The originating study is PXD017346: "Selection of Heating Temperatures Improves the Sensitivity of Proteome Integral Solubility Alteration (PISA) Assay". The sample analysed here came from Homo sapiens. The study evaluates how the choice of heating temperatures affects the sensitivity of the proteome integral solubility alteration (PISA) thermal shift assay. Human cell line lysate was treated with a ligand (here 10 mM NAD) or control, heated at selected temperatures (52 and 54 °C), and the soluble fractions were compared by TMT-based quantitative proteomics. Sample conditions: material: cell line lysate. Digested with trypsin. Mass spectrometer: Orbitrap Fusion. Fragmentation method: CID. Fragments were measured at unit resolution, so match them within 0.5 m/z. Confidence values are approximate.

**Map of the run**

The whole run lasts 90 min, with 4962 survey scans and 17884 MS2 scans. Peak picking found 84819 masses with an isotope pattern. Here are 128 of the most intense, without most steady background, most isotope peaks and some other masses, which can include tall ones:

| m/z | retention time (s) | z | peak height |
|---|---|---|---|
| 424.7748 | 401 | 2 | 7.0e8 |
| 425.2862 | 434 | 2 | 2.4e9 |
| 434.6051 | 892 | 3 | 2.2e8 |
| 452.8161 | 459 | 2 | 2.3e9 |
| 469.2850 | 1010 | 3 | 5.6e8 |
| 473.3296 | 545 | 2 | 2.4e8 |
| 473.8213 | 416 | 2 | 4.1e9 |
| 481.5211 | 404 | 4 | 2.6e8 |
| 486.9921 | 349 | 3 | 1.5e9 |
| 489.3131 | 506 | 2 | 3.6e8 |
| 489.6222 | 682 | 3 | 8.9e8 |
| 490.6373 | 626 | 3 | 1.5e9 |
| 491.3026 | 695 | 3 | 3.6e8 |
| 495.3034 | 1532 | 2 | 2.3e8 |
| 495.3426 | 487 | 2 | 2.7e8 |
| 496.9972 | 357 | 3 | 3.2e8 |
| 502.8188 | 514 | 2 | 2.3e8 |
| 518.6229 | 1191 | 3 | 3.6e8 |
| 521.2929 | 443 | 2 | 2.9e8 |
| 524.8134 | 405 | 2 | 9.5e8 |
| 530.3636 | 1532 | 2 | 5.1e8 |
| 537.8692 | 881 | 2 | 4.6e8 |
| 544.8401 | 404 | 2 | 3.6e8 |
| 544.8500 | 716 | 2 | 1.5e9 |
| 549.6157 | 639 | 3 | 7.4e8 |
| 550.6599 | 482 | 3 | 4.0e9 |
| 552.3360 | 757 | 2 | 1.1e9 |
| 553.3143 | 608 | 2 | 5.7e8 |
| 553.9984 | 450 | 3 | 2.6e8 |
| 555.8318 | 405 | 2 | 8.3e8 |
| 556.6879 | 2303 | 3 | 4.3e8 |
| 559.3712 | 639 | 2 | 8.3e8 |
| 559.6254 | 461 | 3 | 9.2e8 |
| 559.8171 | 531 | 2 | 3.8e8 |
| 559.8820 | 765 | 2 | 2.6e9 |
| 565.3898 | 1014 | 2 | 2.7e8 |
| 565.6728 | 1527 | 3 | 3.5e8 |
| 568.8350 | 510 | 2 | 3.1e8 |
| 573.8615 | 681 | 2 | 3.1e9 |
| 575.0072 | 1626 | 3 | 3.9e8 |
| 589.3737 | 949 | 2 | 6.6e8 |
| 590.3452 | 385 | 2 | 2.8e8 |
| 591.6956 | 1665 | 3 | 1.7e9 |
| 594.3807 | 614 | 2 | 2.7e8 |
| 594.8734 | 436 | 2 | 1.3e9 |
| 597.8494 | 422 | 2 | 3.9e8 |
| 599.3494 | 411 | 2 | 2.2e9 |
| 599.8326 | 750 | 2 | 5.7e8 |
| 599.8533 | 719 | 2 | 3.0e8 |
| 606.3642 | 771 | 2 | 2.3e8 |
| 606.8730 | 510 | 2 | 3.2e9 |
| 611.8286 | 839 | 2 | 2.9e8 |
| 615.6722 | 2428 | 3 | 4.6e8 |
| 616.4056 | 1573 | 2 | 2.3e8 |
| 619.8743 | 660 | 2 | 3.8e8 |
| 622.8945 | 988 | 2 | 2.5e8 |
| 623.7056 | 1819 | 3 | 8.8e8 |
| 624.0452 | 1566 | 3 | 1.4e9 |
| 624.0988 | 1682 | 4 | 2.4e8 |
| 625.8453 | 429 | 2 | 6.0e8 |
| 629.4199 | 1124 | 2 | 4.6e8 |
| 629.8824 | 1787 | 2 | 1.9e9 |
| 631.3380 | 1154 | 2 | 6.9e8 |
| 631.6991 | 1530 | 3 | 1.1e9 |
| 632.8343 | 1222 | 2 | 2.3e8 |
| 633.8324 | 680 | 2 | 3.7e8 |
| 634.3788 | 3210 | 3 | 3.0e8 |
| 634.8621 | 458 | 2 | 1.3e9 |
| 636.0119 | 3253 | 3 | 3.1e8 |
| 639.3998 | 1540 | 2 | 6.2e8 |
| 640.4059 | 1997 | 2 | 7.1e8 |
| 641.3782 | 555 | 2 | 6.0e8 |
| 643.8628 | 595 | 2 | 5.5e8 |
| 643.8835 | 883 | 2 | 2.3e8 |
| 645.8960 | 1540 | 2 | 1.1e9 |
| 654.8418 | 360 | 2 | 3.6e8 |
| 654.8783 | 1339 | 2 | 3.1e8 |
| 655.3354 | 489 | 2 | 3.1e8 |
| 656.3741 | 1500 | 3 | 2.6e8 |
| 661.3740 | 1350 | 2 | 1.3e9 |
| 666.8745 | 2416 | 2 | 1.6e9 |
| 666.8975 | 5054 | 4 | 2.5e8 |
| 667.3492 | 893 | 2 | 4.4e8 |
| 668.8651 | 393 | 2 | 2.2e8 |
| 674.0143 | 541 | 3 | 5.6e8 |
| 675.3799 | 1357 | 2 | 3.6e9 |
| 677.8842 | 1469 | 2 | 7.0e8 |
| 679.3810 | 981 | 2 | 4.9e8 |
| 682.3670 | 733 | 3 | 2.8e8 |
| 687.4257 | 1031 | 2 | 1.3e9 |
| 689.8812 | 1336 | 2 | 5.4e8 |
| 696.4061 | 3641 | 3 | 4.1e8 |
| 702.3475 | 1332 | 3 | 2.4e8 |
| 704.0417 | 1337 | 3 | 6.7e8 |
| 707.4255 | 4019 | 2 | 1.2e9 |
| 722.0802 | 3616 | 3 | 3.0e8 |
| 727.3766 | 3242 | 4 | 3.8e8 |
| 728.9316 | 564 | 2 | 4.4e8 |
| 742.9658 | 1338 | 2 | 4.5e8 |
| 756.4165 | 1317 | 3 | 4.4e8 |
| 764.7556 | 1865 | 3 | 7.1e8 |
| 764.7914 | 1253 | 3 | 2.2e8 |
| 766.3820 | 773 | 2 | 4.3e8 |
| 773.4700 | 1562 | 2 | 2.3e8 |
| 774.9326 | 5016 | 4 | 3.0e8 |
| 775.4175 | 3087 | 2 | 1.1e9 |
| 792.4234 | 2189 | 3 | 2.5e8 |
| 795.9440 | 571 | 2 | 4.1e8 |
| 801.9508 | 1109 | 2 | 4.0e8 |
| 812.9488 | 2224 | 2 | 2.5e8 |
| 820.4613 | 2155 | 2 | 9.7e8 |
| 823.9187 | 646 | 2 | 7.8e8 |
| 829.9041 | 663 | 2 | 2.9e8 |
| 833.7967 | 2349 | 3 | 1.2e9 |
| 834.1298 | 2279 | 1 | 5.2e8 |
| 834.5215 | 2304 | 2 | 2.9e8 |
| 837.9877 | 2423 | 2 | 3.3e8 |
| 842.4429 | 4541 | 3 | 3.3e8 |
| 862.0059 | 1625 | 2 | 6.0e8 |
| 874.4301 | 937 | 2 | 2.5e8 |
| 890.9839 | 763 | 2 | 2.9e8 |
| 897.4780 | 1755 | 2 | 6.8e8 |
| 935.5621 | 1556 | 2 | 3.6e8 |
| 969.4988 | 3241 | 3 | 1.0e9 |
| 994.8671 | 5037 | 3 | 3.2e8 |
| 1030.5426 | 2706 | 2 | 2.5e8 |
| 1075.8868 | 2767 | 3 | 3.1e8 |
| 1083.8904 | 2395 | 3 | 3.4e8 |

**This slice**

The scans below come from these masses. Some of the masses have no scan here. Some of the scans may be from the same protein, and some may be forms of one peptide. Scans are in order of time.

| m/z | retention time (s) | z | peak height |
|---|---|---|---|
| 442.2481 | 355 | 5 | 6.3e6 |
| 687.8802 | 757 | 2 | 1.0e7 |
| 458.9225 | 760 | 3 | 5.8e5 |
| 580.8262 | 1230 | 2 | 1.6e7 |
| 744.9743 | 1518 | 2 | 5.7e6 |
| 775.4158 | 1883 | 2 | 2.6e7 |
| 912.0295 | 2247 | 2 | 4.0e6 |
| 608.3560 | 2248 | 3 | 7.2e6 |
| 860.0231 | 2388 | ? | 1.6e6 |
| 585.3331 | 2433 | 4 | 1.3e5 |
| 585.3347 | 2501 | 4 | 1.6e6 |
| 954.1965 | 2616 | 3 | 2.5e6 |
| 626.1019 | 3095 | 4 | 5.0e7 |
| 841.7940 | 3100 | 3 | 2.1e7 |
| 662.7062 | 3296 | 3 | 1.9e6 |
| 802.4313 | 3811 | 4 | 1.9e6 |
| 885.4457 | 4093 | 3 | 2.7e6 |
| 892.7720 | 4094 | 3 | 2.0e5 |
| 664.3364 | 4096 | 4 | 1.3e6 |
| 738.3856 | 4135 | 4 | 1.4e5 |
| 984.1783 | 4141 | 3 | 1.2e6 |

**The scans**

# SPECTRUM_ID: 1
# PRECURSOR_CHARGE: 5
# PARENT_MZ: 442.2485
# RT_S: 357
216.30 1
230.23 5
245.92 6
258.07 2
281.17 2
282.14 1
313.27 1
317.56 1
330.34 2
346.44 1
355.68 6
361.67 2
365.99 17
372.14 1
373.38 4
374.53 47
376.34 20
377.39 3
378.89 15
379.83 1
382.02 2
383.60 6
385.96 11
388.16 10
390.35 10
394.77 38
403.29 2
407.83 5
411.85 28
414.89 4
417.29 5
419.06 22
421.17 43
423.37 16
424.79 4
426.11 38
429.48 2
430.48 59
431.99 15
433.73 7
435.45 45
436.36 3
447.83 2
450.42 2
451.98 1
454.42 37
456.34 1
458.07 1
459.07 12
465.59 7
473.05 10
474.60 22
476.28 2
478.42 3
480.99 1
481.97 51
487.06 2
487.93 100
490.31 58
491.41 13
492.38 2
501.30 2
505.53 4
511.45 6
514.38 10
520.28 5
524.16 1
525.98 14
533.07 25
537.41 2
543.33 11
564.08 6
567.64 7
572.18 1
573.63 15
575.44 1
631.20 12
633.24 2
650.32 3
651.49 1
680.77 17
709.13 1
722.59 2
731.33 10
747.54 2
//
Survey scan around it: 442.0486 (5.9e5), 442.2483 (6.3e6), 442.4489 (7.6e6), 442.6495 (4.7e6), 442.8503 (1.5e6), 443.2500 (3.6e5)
Rank 1: [TMT6plex]-RELHGQNPVVTPC[Carbamidomethyl]NK[TMT6plex] (prob. 99%)
From: Cleavage and polyadenylation specificity factor subunit 6 (CPSF6, Q16630)
Fragment ions:
487.93	b11³⁺
490.31	y2
421.17	b9³⁺
411.85	b5²⁺
533.07	b7²⁺
376.34	y1
680.77	b10²⁺
573.63	b13³⁺
491.41	y2 isotope
631.20	b9²⁺
731.33	b11²⁺
388.16	b8³⁺
377.39	y1 isotope
650.32	y3
651.49	y3 isotope

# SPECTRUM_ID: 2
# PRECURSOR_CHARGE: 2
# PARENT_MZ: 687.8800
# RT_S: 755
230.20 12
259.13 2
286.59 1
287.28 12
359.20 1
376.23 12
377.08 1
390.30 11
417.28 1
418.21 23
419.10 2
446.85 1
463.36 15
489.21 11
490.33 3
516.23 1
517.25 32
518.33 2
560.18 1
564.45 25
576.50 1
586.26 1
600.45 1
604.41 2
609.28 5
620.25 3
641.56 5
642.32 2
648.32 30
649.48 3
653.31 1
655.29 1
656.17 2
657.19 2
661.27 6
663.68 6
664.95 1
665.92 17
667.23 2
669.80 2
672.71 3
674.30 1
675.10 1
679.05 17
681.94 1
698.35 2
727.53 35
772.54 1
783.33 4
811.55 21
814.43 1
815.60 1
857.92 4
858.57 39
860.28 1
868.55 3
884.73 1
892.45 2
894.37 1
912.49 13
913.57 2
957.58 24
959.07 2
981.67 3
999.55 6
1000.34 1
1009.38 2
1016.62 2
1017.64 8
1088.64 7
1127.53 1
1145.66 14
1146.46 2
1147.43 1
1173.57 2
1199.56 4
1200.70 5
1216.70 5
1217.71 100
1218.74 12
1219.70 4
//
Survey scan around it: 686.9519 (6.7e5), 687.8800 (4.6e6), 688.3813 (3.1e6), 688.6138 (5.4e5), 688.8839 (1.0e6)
Rank 1: [TMT6plex]-GMVMYTSK[TMT6plex] (prob. 99%)
From: Pancreatic adenocarcinoma up-regulated factor (ZG16B, Q96DA0)
Fragment ions:
858.57	y5
727.53	y4
517.25	b3
648.32	b4
564.45	y3
957.58	y6
418.21	b2
811.55	b5
679.05	parent-H2O²⁺
463.36	y2
912.49	b6
376.23	y1
287.28	b1
390.30	a2
489.21	a3
1088.64	y7
999.55	b7
649.48	b4 isotope
981.67	b7-H2O
259.13	a1
913.57	b6 isotope
518.33	b3 isotope
419.10	b2 isotope
377.08	y1 isotope

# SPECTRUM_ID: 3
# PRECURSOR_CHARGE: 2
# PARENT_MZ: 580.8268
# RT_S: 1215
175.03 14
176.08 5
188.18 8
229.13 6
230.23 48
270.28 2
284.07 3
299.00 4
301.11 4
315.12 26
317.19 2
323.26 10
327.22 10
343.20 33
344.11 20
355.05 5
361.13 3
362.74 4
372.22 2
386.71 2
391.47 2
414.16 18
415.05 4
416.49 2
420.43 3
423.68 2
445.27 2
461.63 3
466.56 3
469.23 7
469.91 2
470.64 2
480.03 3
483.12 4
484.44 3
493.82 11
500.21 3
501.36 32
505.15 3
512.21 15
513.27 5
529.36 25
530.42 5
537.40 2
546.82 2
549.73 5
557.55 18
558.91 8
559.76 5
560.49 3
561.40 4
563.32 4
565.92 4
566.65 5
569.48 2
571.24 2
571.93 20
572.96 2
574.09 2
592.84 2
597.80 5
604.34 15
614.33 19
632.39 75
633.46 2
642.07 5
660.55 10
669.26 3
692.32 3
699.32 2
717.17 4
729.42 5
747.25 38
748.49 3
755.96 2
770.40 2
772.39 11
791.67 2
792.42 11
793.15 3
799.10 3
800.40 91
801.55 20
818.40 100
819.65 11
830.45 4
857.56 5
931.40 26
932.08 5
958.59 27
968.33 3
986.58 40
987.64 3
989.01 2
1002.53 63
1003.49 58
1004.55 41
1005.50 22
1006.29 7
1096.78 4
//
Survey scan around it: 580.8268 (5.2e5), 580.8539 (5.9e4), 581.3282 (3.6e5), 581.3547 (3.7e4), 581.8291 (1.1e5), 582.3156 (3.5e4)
Rank 1: [TMT6plex]-LASMPAWR (prob. 99%)
From: Espin (ESPN, B1AK53)
Fragment ions:
818.40	y7
800.40	b6
632.39	b4
986.58	b7
747.25	y6
343.20	b1
501.36	b3
958.59	a7
315.12	a1
529.36	y4
571.93	parent-H2O²⁺
801.55	b6 isotope
614.33	b4-H2O
414.16	b2 or y3-H2O
512.21	y4-NH3
604.34	a4
175.03	y1
772.39	a6
660.55	y5
530.42	y4 isotope
513.27	y4-NH3 isotope
987.64	b7 isotope
361.13	y2
633.46	b4 isotope

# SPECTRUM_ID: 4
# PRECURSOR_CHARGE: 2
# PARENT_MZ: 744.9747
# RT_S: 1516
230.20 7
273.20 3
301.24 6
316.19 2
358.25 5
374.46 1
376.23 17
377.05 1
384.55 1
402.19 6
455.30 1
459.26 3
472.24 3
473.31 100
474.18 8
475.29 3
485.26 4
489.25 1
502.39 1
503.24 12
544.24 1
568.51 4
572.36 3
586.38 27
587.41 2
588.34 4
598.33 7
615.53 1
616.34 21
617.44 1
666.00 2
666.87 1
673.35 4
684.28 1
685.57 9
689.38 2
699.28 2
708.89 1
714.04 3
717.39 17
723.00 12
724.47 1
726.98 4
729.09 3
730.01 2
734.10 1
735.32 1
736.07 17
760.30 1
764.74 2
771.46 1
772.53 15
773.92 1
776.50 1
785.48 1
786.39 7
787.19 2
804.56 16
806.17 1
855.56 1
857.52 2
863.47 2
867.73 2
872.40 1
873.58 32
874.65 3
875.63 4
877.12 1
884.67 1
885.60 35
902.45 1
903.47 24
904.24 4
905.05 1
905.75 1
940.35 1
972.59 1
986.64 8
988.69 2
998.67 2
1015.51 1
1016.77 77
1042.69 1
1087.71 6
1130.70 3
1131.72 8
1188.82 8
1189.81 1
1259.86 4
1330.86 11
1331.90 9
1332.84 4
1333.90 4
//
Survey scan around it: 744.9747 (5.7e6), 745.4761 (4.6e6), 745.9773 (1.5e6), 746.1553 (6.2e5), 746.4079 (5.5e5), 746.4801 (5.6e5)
Rank 1: [TMT6plex]-ATTITSVLPK[TMT6plex] (prob. 99%)
From: Carbamoyl-phosphate synthase [ammonia], mitochondrial (CPS1, P31327)
Fragment ions:
473.31	y2
1016.77	b8
885.60	b7-H2O
873.58	y6
586.38	y3
903.47	b7
616.34	b4
376.23	y1
717.39	b5
736.07	parent-H2O²⁺
804.56	b6
772.53	y5
503.24	b3
685.57	y4
986.64	y7
474.18	y2 isotope
1188.82	y9
786.39	b6-H2O
598.33	b4-H2O
402.19	b2
301.24	b1
1087.71	y8
358.25	y1-H2O
568.51	y3-H2O
588.34	a4
875.63	a7
485.26	b3-H2O
273.20	a1
874.65	y6 isotope
787.19	b6-H2O isotope
998.67	b8-H2O
587.41	y3 isotope
1189.81	y9 isotope
617.44	b4 isotope
377.05	y1 isotope

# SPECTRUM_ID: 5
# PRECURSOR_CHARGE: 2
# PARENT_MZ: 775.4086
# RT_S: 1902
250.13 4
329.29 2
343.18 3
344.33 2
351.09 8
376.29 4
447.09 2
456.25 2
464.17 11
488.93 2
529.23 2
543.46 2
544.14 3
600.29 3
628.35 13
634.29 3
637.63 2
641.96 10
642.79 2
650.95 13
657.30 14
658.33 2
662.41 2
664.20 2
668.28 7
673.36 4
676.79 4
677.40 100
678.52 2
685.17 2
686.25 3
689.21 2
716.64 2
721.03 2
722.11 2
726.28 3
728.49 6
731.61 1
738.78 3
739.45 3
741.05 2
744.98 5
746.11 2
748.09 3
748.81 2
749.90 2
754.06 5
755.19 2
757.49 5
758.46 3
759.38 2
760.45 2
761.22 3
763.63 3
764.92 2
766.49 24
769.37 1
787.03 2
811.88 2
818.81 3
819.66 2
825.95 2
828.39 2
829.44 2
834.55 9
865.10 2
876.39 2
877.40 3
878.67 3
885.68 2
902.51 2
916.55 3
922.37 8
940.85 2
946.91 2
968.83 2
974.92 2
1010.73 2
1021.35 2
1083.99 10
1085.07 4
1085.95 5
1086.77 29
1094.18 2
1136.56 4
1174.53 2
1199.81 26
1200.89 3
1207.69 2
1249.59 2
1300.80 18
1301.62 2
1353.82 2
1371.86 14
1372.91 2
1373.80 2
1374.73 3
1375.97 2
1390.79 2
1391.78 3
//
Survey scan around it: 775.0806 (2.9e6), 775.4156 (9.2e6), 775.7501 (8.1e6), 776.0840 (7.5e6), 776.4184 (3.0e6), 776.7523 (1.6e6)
Rank 1: [TMT6plex]-ALDVGSGSGILTAC[Carbamidomethyl] (prob. 99%)
From: Protein-L-isoaspartate(D-aspartate) O-methyltransferase (PCMT1, P22061)
Fragment ions:
1086.77	b10
1199.81	b11
766.49	parent-H2O²⁺
1300.80	b12
657.30	a5
1371.86	b13
628.35	b4
464.17	y4
922.37	y10
351.09	y3
250.13	y2
1136.56	y12
1200.89	b11 isotope
634.29	y6
916.55	b8
760.45	y8-H2O
529.23	b3
1301.62	b12 isotope
1372.91	b13 isotope

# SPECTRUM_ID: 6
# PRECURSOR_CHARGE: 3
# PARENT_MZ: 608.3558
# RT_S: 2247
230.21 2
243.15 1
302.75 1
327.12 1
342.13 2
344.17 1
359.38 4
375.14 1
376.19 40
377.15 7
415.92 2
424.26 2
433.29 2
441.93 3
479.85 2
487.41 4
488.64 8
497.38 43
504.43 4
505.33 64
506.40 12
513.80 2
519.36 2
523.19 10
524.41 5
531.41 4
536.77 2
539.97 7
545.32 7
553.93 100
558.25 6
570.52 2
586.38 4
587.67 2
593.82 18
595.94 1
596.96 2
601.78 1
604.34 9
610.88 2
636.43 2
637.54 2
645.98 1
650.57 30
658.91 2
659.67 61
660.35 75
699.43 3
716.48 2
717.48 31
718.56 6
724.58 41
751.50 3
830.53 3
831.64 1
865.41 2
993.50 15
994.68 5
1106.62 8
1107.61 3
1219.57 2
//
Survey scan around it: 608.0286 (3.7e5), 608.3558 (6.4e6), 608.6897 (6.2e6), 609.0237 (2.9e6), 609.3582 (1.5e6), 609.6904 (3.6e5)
Rank 1: [TMT6plex]-AFAMTNQILVEK[TMT6plex] (prob. 99%)
From: Carbamoyl-phosphate synthase [ammonia], mitochondrial (CPS1, P31327)
Fragment ions:
553.93	b8²⁺
660.35	b10²⁺
505.33	y2
497.38	b7²⁺
724.58	b11²⁺
376.19	y1
717.48	y4
993.50	b7
506.40	y2 isotope
604.34	y3
488.64	b7-H2O²⁺ or b7-NH3²⁺
1106.62	b8
377.15	y1 isotope
718.56	y4 isotope
994.68	b7 isotope
586.38	y3-H2O
487.41	y2-H2O
1107.61	b8 isotope
751.50	b5
830.53	y5
699.43	y4-H2O
519.36	b3
433.29	b6²⁺
865.41	b6
831.64	y5 isotope

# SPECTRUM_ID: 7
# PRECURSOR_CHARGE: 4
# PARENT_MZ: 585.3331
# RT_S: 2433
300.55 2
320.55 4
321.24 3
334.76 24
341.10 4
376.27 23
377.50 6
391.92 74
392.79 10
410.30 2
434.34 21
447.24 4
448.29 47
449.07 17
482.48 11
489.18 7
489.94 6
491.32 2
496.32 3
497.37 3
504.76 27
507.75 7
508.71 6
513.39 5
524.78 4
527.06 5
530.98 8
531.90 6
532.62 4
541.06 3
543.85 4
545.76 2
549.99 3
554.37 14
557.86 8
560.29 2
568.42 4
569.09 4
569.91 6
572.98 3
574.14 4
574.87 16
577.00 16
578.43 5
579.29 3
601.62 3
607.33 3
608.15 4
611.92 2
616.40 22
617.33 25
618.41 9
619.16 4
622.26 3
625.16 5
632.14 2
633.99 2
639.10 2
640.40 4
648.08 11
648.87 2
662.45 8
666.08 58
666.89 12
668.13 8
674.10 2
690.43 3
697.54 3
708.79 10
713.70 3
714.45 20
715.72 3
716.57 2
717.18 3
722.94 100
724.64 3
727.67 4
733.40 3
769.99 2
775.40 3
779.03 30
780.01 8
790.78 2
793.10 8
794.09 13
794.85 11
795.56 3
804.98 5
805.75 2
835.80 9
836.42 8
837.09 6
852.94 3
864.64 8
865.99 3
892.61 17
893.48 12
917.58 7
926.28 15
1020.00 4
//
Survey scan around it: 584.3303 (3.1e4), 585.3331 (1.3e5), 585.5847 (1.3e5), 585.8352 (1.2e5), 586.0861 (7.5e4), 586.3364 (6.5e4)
Rank 1: unidentified

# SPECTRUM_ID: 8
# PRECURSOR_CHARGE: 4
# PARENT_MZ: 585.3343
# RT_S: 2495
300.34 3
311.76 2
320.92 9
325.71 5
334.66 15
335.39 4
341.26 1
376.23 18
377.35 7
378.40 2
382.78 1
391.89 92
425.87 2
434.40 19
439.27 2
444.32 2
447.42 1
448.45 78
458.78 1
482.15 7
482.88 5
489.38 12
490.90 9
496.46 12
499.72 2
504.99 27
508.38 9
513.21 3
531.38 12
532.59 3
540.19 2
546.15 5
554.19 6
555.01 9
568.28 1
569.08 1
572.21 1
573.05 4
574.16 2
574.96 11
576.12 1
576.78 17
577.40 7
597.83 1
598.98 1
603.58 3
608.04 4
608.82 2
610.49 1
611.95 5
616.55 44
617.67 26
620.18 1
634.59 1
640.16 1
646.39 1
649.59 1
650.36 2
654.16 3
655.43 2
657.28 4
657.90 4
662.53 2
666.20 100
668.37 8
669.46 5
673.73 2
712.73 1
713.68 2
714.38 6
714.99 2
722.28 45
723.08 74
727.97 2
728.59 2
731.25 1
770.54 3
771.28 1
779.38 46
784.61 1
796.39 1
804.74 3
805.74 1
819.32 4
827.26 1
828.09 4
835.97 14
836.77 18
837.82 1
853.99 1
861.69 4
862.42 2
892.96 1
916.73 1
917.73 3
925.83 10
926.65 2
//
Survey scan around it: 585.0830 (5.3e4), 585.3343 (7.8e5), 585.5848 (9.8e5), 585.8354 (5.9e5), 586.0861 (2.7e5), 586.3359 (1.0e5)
Rank 1: [TMT6plex]-TLSHNLLVSEVYNQLK[TMT6plex] + a sodium ion in place of a proton (+21.982 Da) (site open) (prob. 90%)
From: Cullin-4B (CUL4B, Q13620)
Fragment ions:
666.20	y9²⁺
391.89	b5²⁺
448.45	b6²⁺
723.08	b11²⁺
779.38	y11²⁺
722.28	y10²⁺
616.55	y8²⁺
504.99	b7²⁺
376.23	y1
334.66	b4²⁺
835.97	y12²⁺
531.38	b3
489.38	y2
925.83	b14²⁺
668.37	b4
444.32	b2

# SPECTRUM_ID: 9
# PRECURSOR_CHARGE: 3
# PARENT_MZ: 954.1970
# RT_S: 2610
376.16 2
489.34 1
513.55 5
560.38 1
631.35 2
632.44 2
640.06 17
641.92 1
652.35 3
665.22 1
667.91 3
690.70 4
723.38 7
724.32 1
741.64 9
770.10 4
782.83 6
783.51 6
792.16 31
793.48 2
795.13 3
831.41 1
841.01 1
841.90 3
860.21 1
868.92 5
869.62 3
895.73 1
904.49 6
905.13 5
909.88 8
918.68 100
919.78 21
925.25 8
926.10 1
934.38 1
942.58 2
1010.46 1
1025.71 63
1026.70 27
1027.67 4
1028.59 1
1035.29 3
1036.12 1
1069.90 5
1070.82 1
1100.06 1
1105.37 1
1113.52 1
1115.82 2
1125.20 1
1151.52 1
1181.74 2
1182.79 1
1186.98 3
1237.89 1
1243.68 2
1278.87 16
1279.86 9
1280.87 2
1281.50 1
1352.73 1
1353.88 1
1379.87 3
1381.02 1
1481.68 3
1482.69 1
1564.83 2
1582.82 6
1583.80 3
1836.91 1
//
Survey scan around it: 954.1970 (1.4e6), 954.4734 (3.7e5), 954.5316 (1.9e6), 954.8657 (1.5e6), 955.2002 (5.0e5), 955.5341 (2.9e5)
Rank 1: [TMT6plex]-HWVAPGGPYSAETPGVPSPIAALK[TMT6plex] (prob. 99%)
From: Interferon regulatory factor 2-binding protein 1 (IRF2BP1, Q8IU81)
Fragment ions:
918.68	b16²⁺
1025.71	y8
792.16	b13²⁺
1026.70	y8 isotope
640.06	y11²⁺
1278.87	y11
741.64	b12²⁺
1279.86	y11 isotope
909.88	b16-H2O²⁺
723.38	b4
1582.82	b13
782.83	b13-H2O²⁺
1069.90	y20²⁺
868.92	b15²⁺
513.55	y8²⁺
690.70	y12²⁺
1186.98	b22²⁺
1583.80	b13 isotope
1481.68	b12
1379.87	y12
652.35	b3
1564.83	b13-H2O
1482.69	b12 isotope
724.32	b4 isotope
1381.02	y12 isotope

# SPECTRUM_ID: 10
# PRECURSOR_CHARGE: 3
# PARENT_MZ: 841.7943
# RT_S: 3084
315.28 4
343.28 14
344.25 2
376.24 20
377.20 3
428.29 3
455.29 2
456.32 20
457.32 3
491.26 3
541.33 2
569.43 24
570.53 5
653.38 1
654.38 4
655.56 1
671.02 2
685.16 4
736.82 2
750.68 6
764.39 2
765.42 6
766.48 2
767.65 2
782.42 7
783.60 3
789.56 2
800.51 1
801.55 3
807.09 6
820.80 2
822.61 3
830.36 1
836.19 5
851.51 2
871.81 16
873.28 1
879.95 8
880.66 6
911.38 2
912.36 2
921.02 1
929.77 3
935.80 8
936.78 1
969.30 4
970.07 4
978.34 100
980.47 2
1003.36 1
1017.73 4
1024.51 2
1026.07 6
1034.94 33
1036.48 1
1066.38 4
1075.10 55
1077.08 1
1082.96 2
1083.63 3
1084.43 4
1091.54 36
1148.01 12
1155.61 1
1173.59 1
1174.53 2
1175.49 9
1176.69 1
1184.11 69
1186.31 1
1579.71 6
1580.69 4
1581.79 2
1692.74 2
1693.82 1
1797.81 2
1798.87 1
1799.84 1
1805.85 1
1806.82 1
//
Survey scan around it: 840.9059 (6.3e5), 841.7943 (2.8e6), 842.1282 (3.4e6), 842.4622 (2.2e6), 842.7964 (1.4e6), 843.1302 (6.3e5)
Rank 1: no reliable match

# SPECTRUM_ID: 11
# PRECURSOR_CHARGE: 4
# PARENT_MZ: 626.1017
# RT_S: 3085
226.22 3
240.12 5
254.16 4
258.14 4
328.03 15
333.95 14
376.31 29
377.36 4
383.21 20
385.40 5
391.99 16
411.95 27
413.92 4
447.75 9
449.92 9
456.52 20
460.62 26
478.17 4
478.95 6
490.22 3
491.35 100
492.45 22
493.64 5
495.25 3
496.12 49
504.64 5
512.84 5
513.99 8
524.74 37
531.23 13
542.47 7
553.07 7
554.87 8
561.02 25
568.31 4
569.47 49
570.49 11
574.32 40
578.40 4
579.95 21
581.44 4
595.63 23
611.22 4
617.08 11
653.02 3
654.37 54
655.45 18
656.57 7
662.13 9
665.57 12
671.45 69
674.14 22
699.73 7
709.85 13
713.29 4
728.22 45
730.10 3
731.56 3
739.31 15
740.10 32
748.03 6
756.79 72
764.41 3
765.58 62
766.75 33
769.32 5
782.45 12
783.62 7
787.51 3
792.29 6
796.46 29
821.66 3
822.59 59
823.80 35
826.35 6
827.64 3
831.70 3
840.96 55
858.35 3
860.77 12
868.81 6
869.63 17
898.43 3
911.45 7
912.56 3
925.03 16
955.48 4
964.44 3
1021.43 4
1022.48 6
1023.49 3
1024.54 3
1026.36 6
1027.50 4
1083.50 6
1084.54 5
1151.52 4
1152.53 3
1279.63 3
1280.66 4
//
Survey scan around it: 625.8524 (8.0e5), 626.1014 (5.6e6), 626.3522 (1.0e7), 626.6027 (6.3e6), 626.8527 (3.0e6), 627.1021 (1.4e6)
Rank 1: [TMT6plex]-LILPVGPAGGNQMLEQYDK[TMT6plex] (prob. 99%)
From: Protein-L-isoaspartate(D-aspartate) O-methyltransferase (PCMT1, P22061)
Fragment ions:
491.35	y2
756.79	y11²⁺
765.58	b5
822.59	b6
654.37	y3
569.47	b3
728.22	y10²⁺
524.74	b9²⁺
766.75	b5 isotope
796.46	b14²⁺
376.31	y1
411.95	b6²⁺
674.14	b12²⁺
492.45	y2 isotope
456.52	y5²⁺ or b2
655.45	y3 isotope
391.99	y4²⁺
739.31	b13²⁺
333.95	b4²⁺
782.45	y4
860.77	b15²⁺
570.49	b3 isotope
911.45	y5
783.62	y4 isotope
512.84	y6²⁺
377.36	y1 isotope
912.56	y5 isotope
764.41	y4-H2O

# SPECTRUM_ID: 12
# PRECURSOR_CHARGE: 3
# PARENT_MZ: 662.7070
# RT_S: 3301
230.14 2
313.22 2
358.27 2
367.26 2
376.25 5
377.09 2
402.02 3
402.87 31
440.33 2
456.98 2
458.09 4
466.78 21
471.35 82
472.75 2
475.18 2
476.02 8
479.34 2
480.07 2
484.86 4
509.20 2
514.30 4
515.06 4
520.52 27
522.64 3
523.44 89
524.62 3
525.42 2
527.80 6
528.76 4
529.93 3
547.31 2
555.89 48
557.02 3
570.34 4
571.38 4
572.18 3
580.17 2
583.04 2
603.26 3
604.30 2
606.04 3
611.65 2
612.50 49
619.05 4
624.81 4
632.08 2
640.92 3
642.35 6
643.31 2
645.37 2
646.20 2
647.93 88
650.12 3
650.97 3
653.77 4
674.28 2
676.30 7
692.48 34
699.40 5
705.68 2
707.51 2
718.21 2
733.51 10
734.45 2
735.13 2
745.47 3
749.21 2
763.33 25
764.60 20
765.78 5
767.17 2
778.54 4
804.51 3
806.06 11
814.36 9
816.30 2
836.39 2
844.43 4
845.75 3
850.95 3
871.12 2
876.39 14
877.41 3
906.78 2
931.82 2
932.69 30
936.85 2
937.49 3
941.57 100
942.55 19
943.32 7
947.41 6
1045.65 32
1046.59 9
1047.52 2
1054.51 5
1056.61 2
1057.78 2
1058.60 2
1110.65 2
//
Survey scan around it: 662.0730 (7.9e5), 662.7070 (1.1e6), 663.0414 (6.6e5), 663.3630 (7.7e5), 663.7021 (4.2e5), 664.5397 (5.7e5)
Rank 1: [TMT6plex]-VSFLGAQLPPEVAAMAR (prob. 90%)
From: COMM domain-containing protein 5 (COMMD5, Q9GZQ3)
Fragment ions:
941.57	y9
523.44	b8²⁺
471.35	y9²⁺
1045.65	b8
402.87	b6²⁺
932.69	b7
466.78	b7²⁺
942.55	y9 isotope
733.51	b5
1046.59	b8 isotope
527.80	y10²⁺
844.43	y8
804.51	b6

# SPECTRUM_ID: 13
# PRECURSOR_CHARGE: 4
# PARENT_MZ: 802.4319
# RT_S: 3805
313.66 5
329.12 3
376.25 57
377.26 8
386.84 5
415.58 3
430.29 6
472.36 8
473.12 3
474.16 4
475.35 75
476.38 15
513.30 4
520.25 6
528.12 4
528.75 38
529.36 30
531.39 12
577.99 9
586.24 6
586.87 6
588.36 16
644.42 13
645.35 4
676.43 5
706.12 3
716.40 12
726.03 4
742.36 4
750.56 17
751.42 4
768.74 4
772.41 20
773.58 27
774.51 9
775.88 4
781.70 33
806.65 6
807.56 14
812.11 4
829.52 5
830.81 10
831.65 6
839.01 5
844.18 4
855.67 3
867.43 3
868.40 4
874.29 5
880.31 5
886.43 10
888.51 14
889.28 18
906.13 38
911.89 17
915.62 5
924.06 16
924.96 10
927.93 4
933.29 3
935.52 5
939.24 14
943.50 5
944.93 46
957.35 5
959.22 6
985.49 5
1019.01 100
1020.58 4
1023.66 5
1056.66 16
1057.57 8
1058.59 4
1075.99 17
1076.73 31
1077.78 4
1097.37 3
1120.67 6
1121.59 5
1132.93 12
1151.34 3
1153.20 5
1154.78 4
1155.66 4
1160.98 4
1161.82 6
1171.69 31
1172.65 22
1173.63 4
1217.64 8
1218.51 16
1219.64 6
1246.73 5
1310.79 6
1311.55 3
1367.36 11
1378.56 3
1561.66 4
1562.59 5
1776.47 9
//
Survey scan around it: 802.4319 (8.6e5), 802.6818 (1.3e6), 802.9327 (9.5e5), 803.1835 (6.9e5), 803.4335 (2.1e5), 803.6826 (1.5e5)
Rank 1: [TMT6plex]-TVTLQGNLDPC[Carbamidomethyl]ALYASEEEIGQLVK[TMT6plex] (prob. 99%)
From: Uroporphyrinogen decarboxylase (UROD, P06132)
Fragment ions:
1019.01	y16²⁺
475.35	y2
376.25	y1
528.75	b8²⁺
1171.69	b9
773.58	y5
1172.65	b9 isotope
772.41	b5
1075.99	y17²⁺
750.56	b12²⁺
1218.51	y20²⁺
924.06	b15²⁺
1056.66	b8
588.36	y3
476.38	y2 isotope
888.51	b14²⁺
644.42	b4
531.39	b3
1132.93	y18²⁺
716.40	y4 or y11²⁺
774.51	y5 isotope
472.36	b7²⁺
1057.57	b8 isotope
377.26	y1 isotope
1217.64	b20²⁺
430.29	b2
829.52	b6
943.50	b7
513.30	b3-H2O
645.35	b4 isotope

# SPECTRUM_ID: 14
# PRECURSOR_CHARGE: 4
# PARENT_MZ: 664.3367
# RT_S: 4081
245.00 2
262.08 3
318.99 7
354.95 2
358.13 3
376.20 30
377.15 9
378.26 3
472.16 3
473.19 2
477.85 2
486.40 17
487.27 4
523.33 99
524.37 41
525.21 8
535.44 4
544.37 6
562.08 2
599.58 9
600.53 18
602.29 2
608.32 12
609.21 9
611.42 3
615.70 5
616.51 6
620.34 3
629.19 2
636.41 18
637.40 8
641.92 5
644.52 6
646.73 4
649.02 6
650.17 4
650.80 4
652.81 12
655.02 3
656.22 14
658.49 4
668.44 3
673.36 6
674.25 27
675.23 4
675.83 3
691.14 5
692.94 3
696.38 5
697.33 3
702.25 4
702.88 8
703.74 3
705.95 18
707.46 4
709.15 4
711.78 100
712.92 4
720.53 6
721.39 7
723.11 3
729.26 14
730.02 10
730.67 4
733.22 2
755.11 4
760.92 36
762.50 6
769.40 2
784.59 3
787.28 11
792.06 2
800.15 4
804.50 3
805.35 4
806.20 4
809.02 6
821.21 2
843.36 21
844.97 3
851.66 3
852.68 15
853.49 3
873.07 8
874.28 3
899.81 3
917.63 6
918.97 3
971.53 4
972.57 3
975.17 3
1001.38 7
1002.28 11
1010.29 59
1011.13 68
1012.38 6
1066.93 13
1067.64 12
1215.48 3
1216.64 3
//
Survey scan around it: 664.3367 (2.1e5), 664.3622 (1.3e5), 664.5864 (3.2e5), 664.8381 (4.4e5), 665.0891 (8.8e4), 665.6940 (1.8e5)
Rank 1: [TMT6plex]-ELQENQDEIENMMNAIFK[TMT6plex] (prob. 99%)
From: Cohesin subunit SA-2 (STAG2, Q8N3U4)
Fragment ions:
523.33	y2
1010.29	b15²⁺
524.37	y2 isotope
376.20	y1
843.36	b5
636.41	y3
486.40	b6²⁺
729.26	b4 or b10²⁺
1066.93	b16²⁺
608.32	b8²⁺
599.58	y8²⁺
377.15	y1 isotope
637.40	y3 isotope
971.53	b6
707.46	y4
1215.48	b8
472.16	b2
1216.64	b8 isotope

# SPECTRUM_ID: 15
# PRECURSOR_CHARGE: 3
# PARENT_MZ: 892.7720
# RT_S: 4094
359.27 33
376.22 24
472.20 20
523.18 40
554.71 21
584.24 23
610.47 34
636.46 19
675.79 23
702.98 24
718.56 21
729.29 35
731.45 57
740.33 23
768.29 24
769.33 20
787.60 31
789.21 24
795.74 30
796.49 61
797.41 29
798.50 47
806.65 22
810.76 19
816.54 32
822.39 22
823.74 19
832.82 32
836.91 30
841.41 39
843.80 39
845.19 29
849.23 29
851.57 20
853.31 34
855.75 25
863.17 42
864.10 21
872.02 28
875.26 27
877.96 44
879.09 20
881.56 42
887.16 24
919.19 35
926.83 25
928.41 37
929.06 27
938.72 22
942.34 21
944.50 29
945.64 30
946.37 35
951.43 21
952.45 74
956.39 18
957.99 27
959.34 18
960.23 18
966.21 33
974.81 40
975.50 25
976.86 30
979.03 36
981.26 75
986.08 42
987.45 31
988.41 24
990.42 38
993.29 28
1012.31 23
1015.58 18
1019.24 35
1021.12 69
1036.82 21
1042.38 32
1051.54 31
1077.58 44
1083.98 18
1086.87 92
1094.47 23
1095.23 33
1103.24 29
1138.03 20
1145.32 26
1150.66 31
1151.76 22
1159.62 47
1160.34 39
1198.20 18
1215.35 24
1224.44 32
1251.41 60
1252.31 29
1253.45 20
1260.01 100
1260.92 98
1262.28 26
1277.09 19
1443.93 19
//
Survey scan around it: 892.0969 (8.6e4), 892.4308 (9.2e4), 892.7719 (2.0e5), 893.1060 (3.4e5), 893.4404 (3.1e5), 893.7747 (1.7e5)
Against scan 14, this peptide measures about 21.98 Da heavier. The peaks in common include that scan's b2, y1 and y3. Moved by the same mass, divided by the ion's charge: scan 14's b15²⁺ to 1021.12, b16²⁺ to 1077.58.
Rank 1: [TMT6plex]-ELQENQDEIENMMNAIFK[TMT6plex] and a sodium ion in place of a proton (+21.982 Da), position not fixed by the fragments (prob. 90%)
From: Cohesin subunit SA-2 (STAG2, Q8N3U4)
Fragment ions:
952.45	y6
1021.12	b15²⁺
731.45	y10²⁺ or b10-H2O²⁺
1159.62	y17²⁺
1077.58	b16²⁺
863.17	b12²⁺
974.81	y14²⁺
928.41	b13²⁺
853.31	y12²⁺
359.27	b1
1103.24	y16²⁺
376.22	y1
887.16	parent-H2O³⁺
740.33	b10²⁺
472.20	b2
636.46	y3

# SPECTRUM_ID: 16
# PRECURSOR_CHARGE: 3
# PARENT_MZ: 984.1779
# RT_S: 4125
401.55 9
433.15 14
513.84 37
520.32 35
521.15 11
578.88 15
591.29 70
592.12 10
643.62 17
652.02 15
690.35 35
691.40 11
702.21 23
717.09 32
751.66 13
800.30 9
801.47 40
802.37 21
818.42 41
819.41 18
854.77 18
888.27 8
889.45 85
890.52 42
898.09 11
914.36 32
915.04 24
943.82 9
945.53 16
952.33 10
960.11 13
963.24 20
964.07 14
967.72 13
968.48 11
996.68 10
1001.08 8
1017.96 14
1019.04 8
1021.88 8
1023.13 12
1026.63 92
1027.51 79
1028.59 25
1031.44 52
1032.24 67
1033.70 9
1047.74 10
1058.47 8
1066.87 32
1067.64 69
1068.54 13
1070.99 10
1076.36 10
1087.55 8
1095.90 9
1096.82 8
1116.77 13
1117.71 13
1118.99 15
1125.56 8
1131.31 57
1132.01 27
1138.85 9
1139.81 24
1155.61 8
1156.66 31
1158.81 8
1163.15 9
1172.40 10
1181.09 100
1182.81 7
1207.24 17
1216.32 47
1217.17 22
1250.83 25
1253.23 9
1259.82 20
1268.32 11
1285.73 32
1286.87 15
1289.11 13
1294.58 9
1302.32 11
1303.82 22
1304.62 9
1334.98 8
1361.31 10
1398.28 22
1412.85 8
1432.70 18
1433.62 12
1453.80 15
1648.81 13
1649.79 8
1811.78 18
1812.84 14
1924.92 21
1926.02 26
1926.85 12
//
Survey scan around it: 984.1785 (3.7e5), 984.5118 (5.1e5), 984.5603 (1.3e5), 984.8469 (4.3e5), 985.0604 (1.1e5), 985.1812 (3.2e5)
Rank 1: [TMT6plex]-DGNGEVLLEEFSEYIHAQVASGK[TMT6plex] (prob. 99%)
From: Peptidyl-prolyl cis-trans isomerase FKBP9 (FKBP9, O95302) (or a close relative)
Fragment ions:
1026.63	y8
889.45	y7
591.29	y4
1131.31	b18²⁺
1031.44	b16²⁺
1216.32	b20²⁺
890.52	y7 isotope
818.42	y6
801.47	b6 or y6-NH3
513.84	y8²⁺
520.32	y3
690.35	y5
717.09	b11²⁺
1066.87	b17²⁺
914.36	b7
1285.73	b10
1156.66	b9
1926.02	b15 isotope
702.21	b5
1303.82	y22²⁺
1924.92	b15
1259.82	b21²⁺
963.24	b15²⁺
1811.78	b14
819.41	y6 isotope
1432.70	b11
1207.24	b20-H2O²⁺
1286.87	b10 isotope
652.02	y10²⁺
433.15	y2
1812.84	b14 isotope
1648.81	b13 or y13-NH3
1433.62	b11 isotope
521.15	y3 isotope
691.40	y5 isotope
898.09	y14²⁺
592.12	y4 isotope
1125.56	y18²⁺

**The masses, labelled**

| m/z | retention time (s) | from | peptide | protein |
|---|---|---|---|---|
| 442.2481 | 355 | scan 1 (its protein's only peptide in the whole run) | [TMT6plex]-RELHGQNPVVTPC[Carbamidomethyl]NK[TMT6plex] | CPSF6 (rests on one peptide) |
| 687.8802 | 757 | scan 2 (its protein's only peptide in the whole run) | [TMT6plex]-GMVMYTSK[TMT6plex] | ZG16B (rests on one peptide) |
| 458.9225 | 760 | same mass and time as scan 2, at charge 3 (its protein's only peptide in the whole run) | [TMT6plex]-GMVMYTSK[TMT6plex] | ZG16B (rests on one peptide) |
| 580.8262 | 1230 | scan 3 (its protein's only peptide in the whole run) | [TMT6plex]-LASMPAWR | ESPN (rests on one peptide) |
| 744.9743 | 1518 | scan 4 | [TMT6plex]-ATTITSVLPK[TMT6plex] | CPS1 |
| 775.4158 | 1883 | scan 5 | [TMT6plex]-ALDVGSGSGILTAC[Carbamidomethyl] | PCMT1 |
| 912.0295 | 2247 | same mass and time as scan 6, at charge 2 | [TMT6plex]-AFAMTNQILVEK[TMT6plex] | CPS1 |
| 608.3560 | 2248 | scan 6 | [TMT6plex]-AFAMTNQILVEK[TMT6plex] | CPS1 |
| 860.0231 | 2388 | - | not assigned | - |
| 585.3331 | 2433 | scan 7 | not assigned | - |
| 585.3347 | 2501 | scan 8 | [TMT6plex]-TLSHNLLVSEVYNQLK[TMT6plex] and a sodium ion in place of a proton (+21.982 Da), position not fixed by the fragments | CUL4B |
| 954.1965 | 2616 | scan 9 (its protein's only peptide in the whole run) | [TMT6plex]-HWVAPGGPYSAETPGVPSPIAALK[TMT6plex] | IRF2BP1 (rests on one peptide) |
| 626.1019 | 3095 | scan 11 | [TMT6plex]-LILPVGPAGGNQMLEQYDK[TMT6plex] | PCMT1 |
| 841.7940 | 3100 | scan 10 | not assigned | - |
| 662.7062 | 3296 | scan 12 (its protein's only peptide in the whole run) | [TMT6plex]-VSFLGAQLPPEVAAMAR | COMMD5 (rests on one peptide) |
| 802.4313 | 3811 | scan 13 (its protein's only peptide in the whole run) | [TMT6plex]-TVTLQGNLDPC[Carbamidomethyl]ALYASEEEIGQLVK[TMT6plex] | UROD (rests on one peptide) |
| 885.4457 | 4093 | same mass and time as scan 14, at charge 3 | [TMT6plex]-ELQENQDEIENMMNAIFK[TMT6plex] | STAG2 |
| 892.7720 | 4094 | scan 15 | [TMT6plex]-ELQENQDEIENMMNAIFK[TMT6plex] with a sodium ion in place of a proton (+21.982 Da); the site is not settled | STAG2 |
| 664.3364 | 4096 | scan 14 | [TMT6plex]-ELQENQDEIENMMNAIFK[TMT6plex] | STAG2 |
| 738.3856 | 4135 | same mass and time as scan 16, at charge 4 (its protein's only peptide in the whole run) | [TMT6plex]-DGNGEVLLEEFSEYIHAQVASGK[TMT6plex] | FKBP9 (or a close relative) (rests on one peptide) |
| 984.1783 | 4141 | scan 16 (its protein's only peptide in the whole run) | [TMT6plex]-DGNGEVLLEEFSEYIHAQVASGK[TMT6plex] | FKBP9 (or a close relative) (rests on one peptide) |

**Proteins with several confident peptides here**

- Scans 4 and 6: 2 peptides of Carbamoyl-phosphate synthase [ammonia], mitochondrial (CPS1, P31327). These scans cover residues 403-412 and 613-624 of its 1500 residues.
- Scans 5 and 11: 2 peptides of Protein-L-isoaspartate(D-aspartate) O-methyltransferase (PCMT1, P22061). These scans cover residues 82-95 and 179-197 of its 227 residues.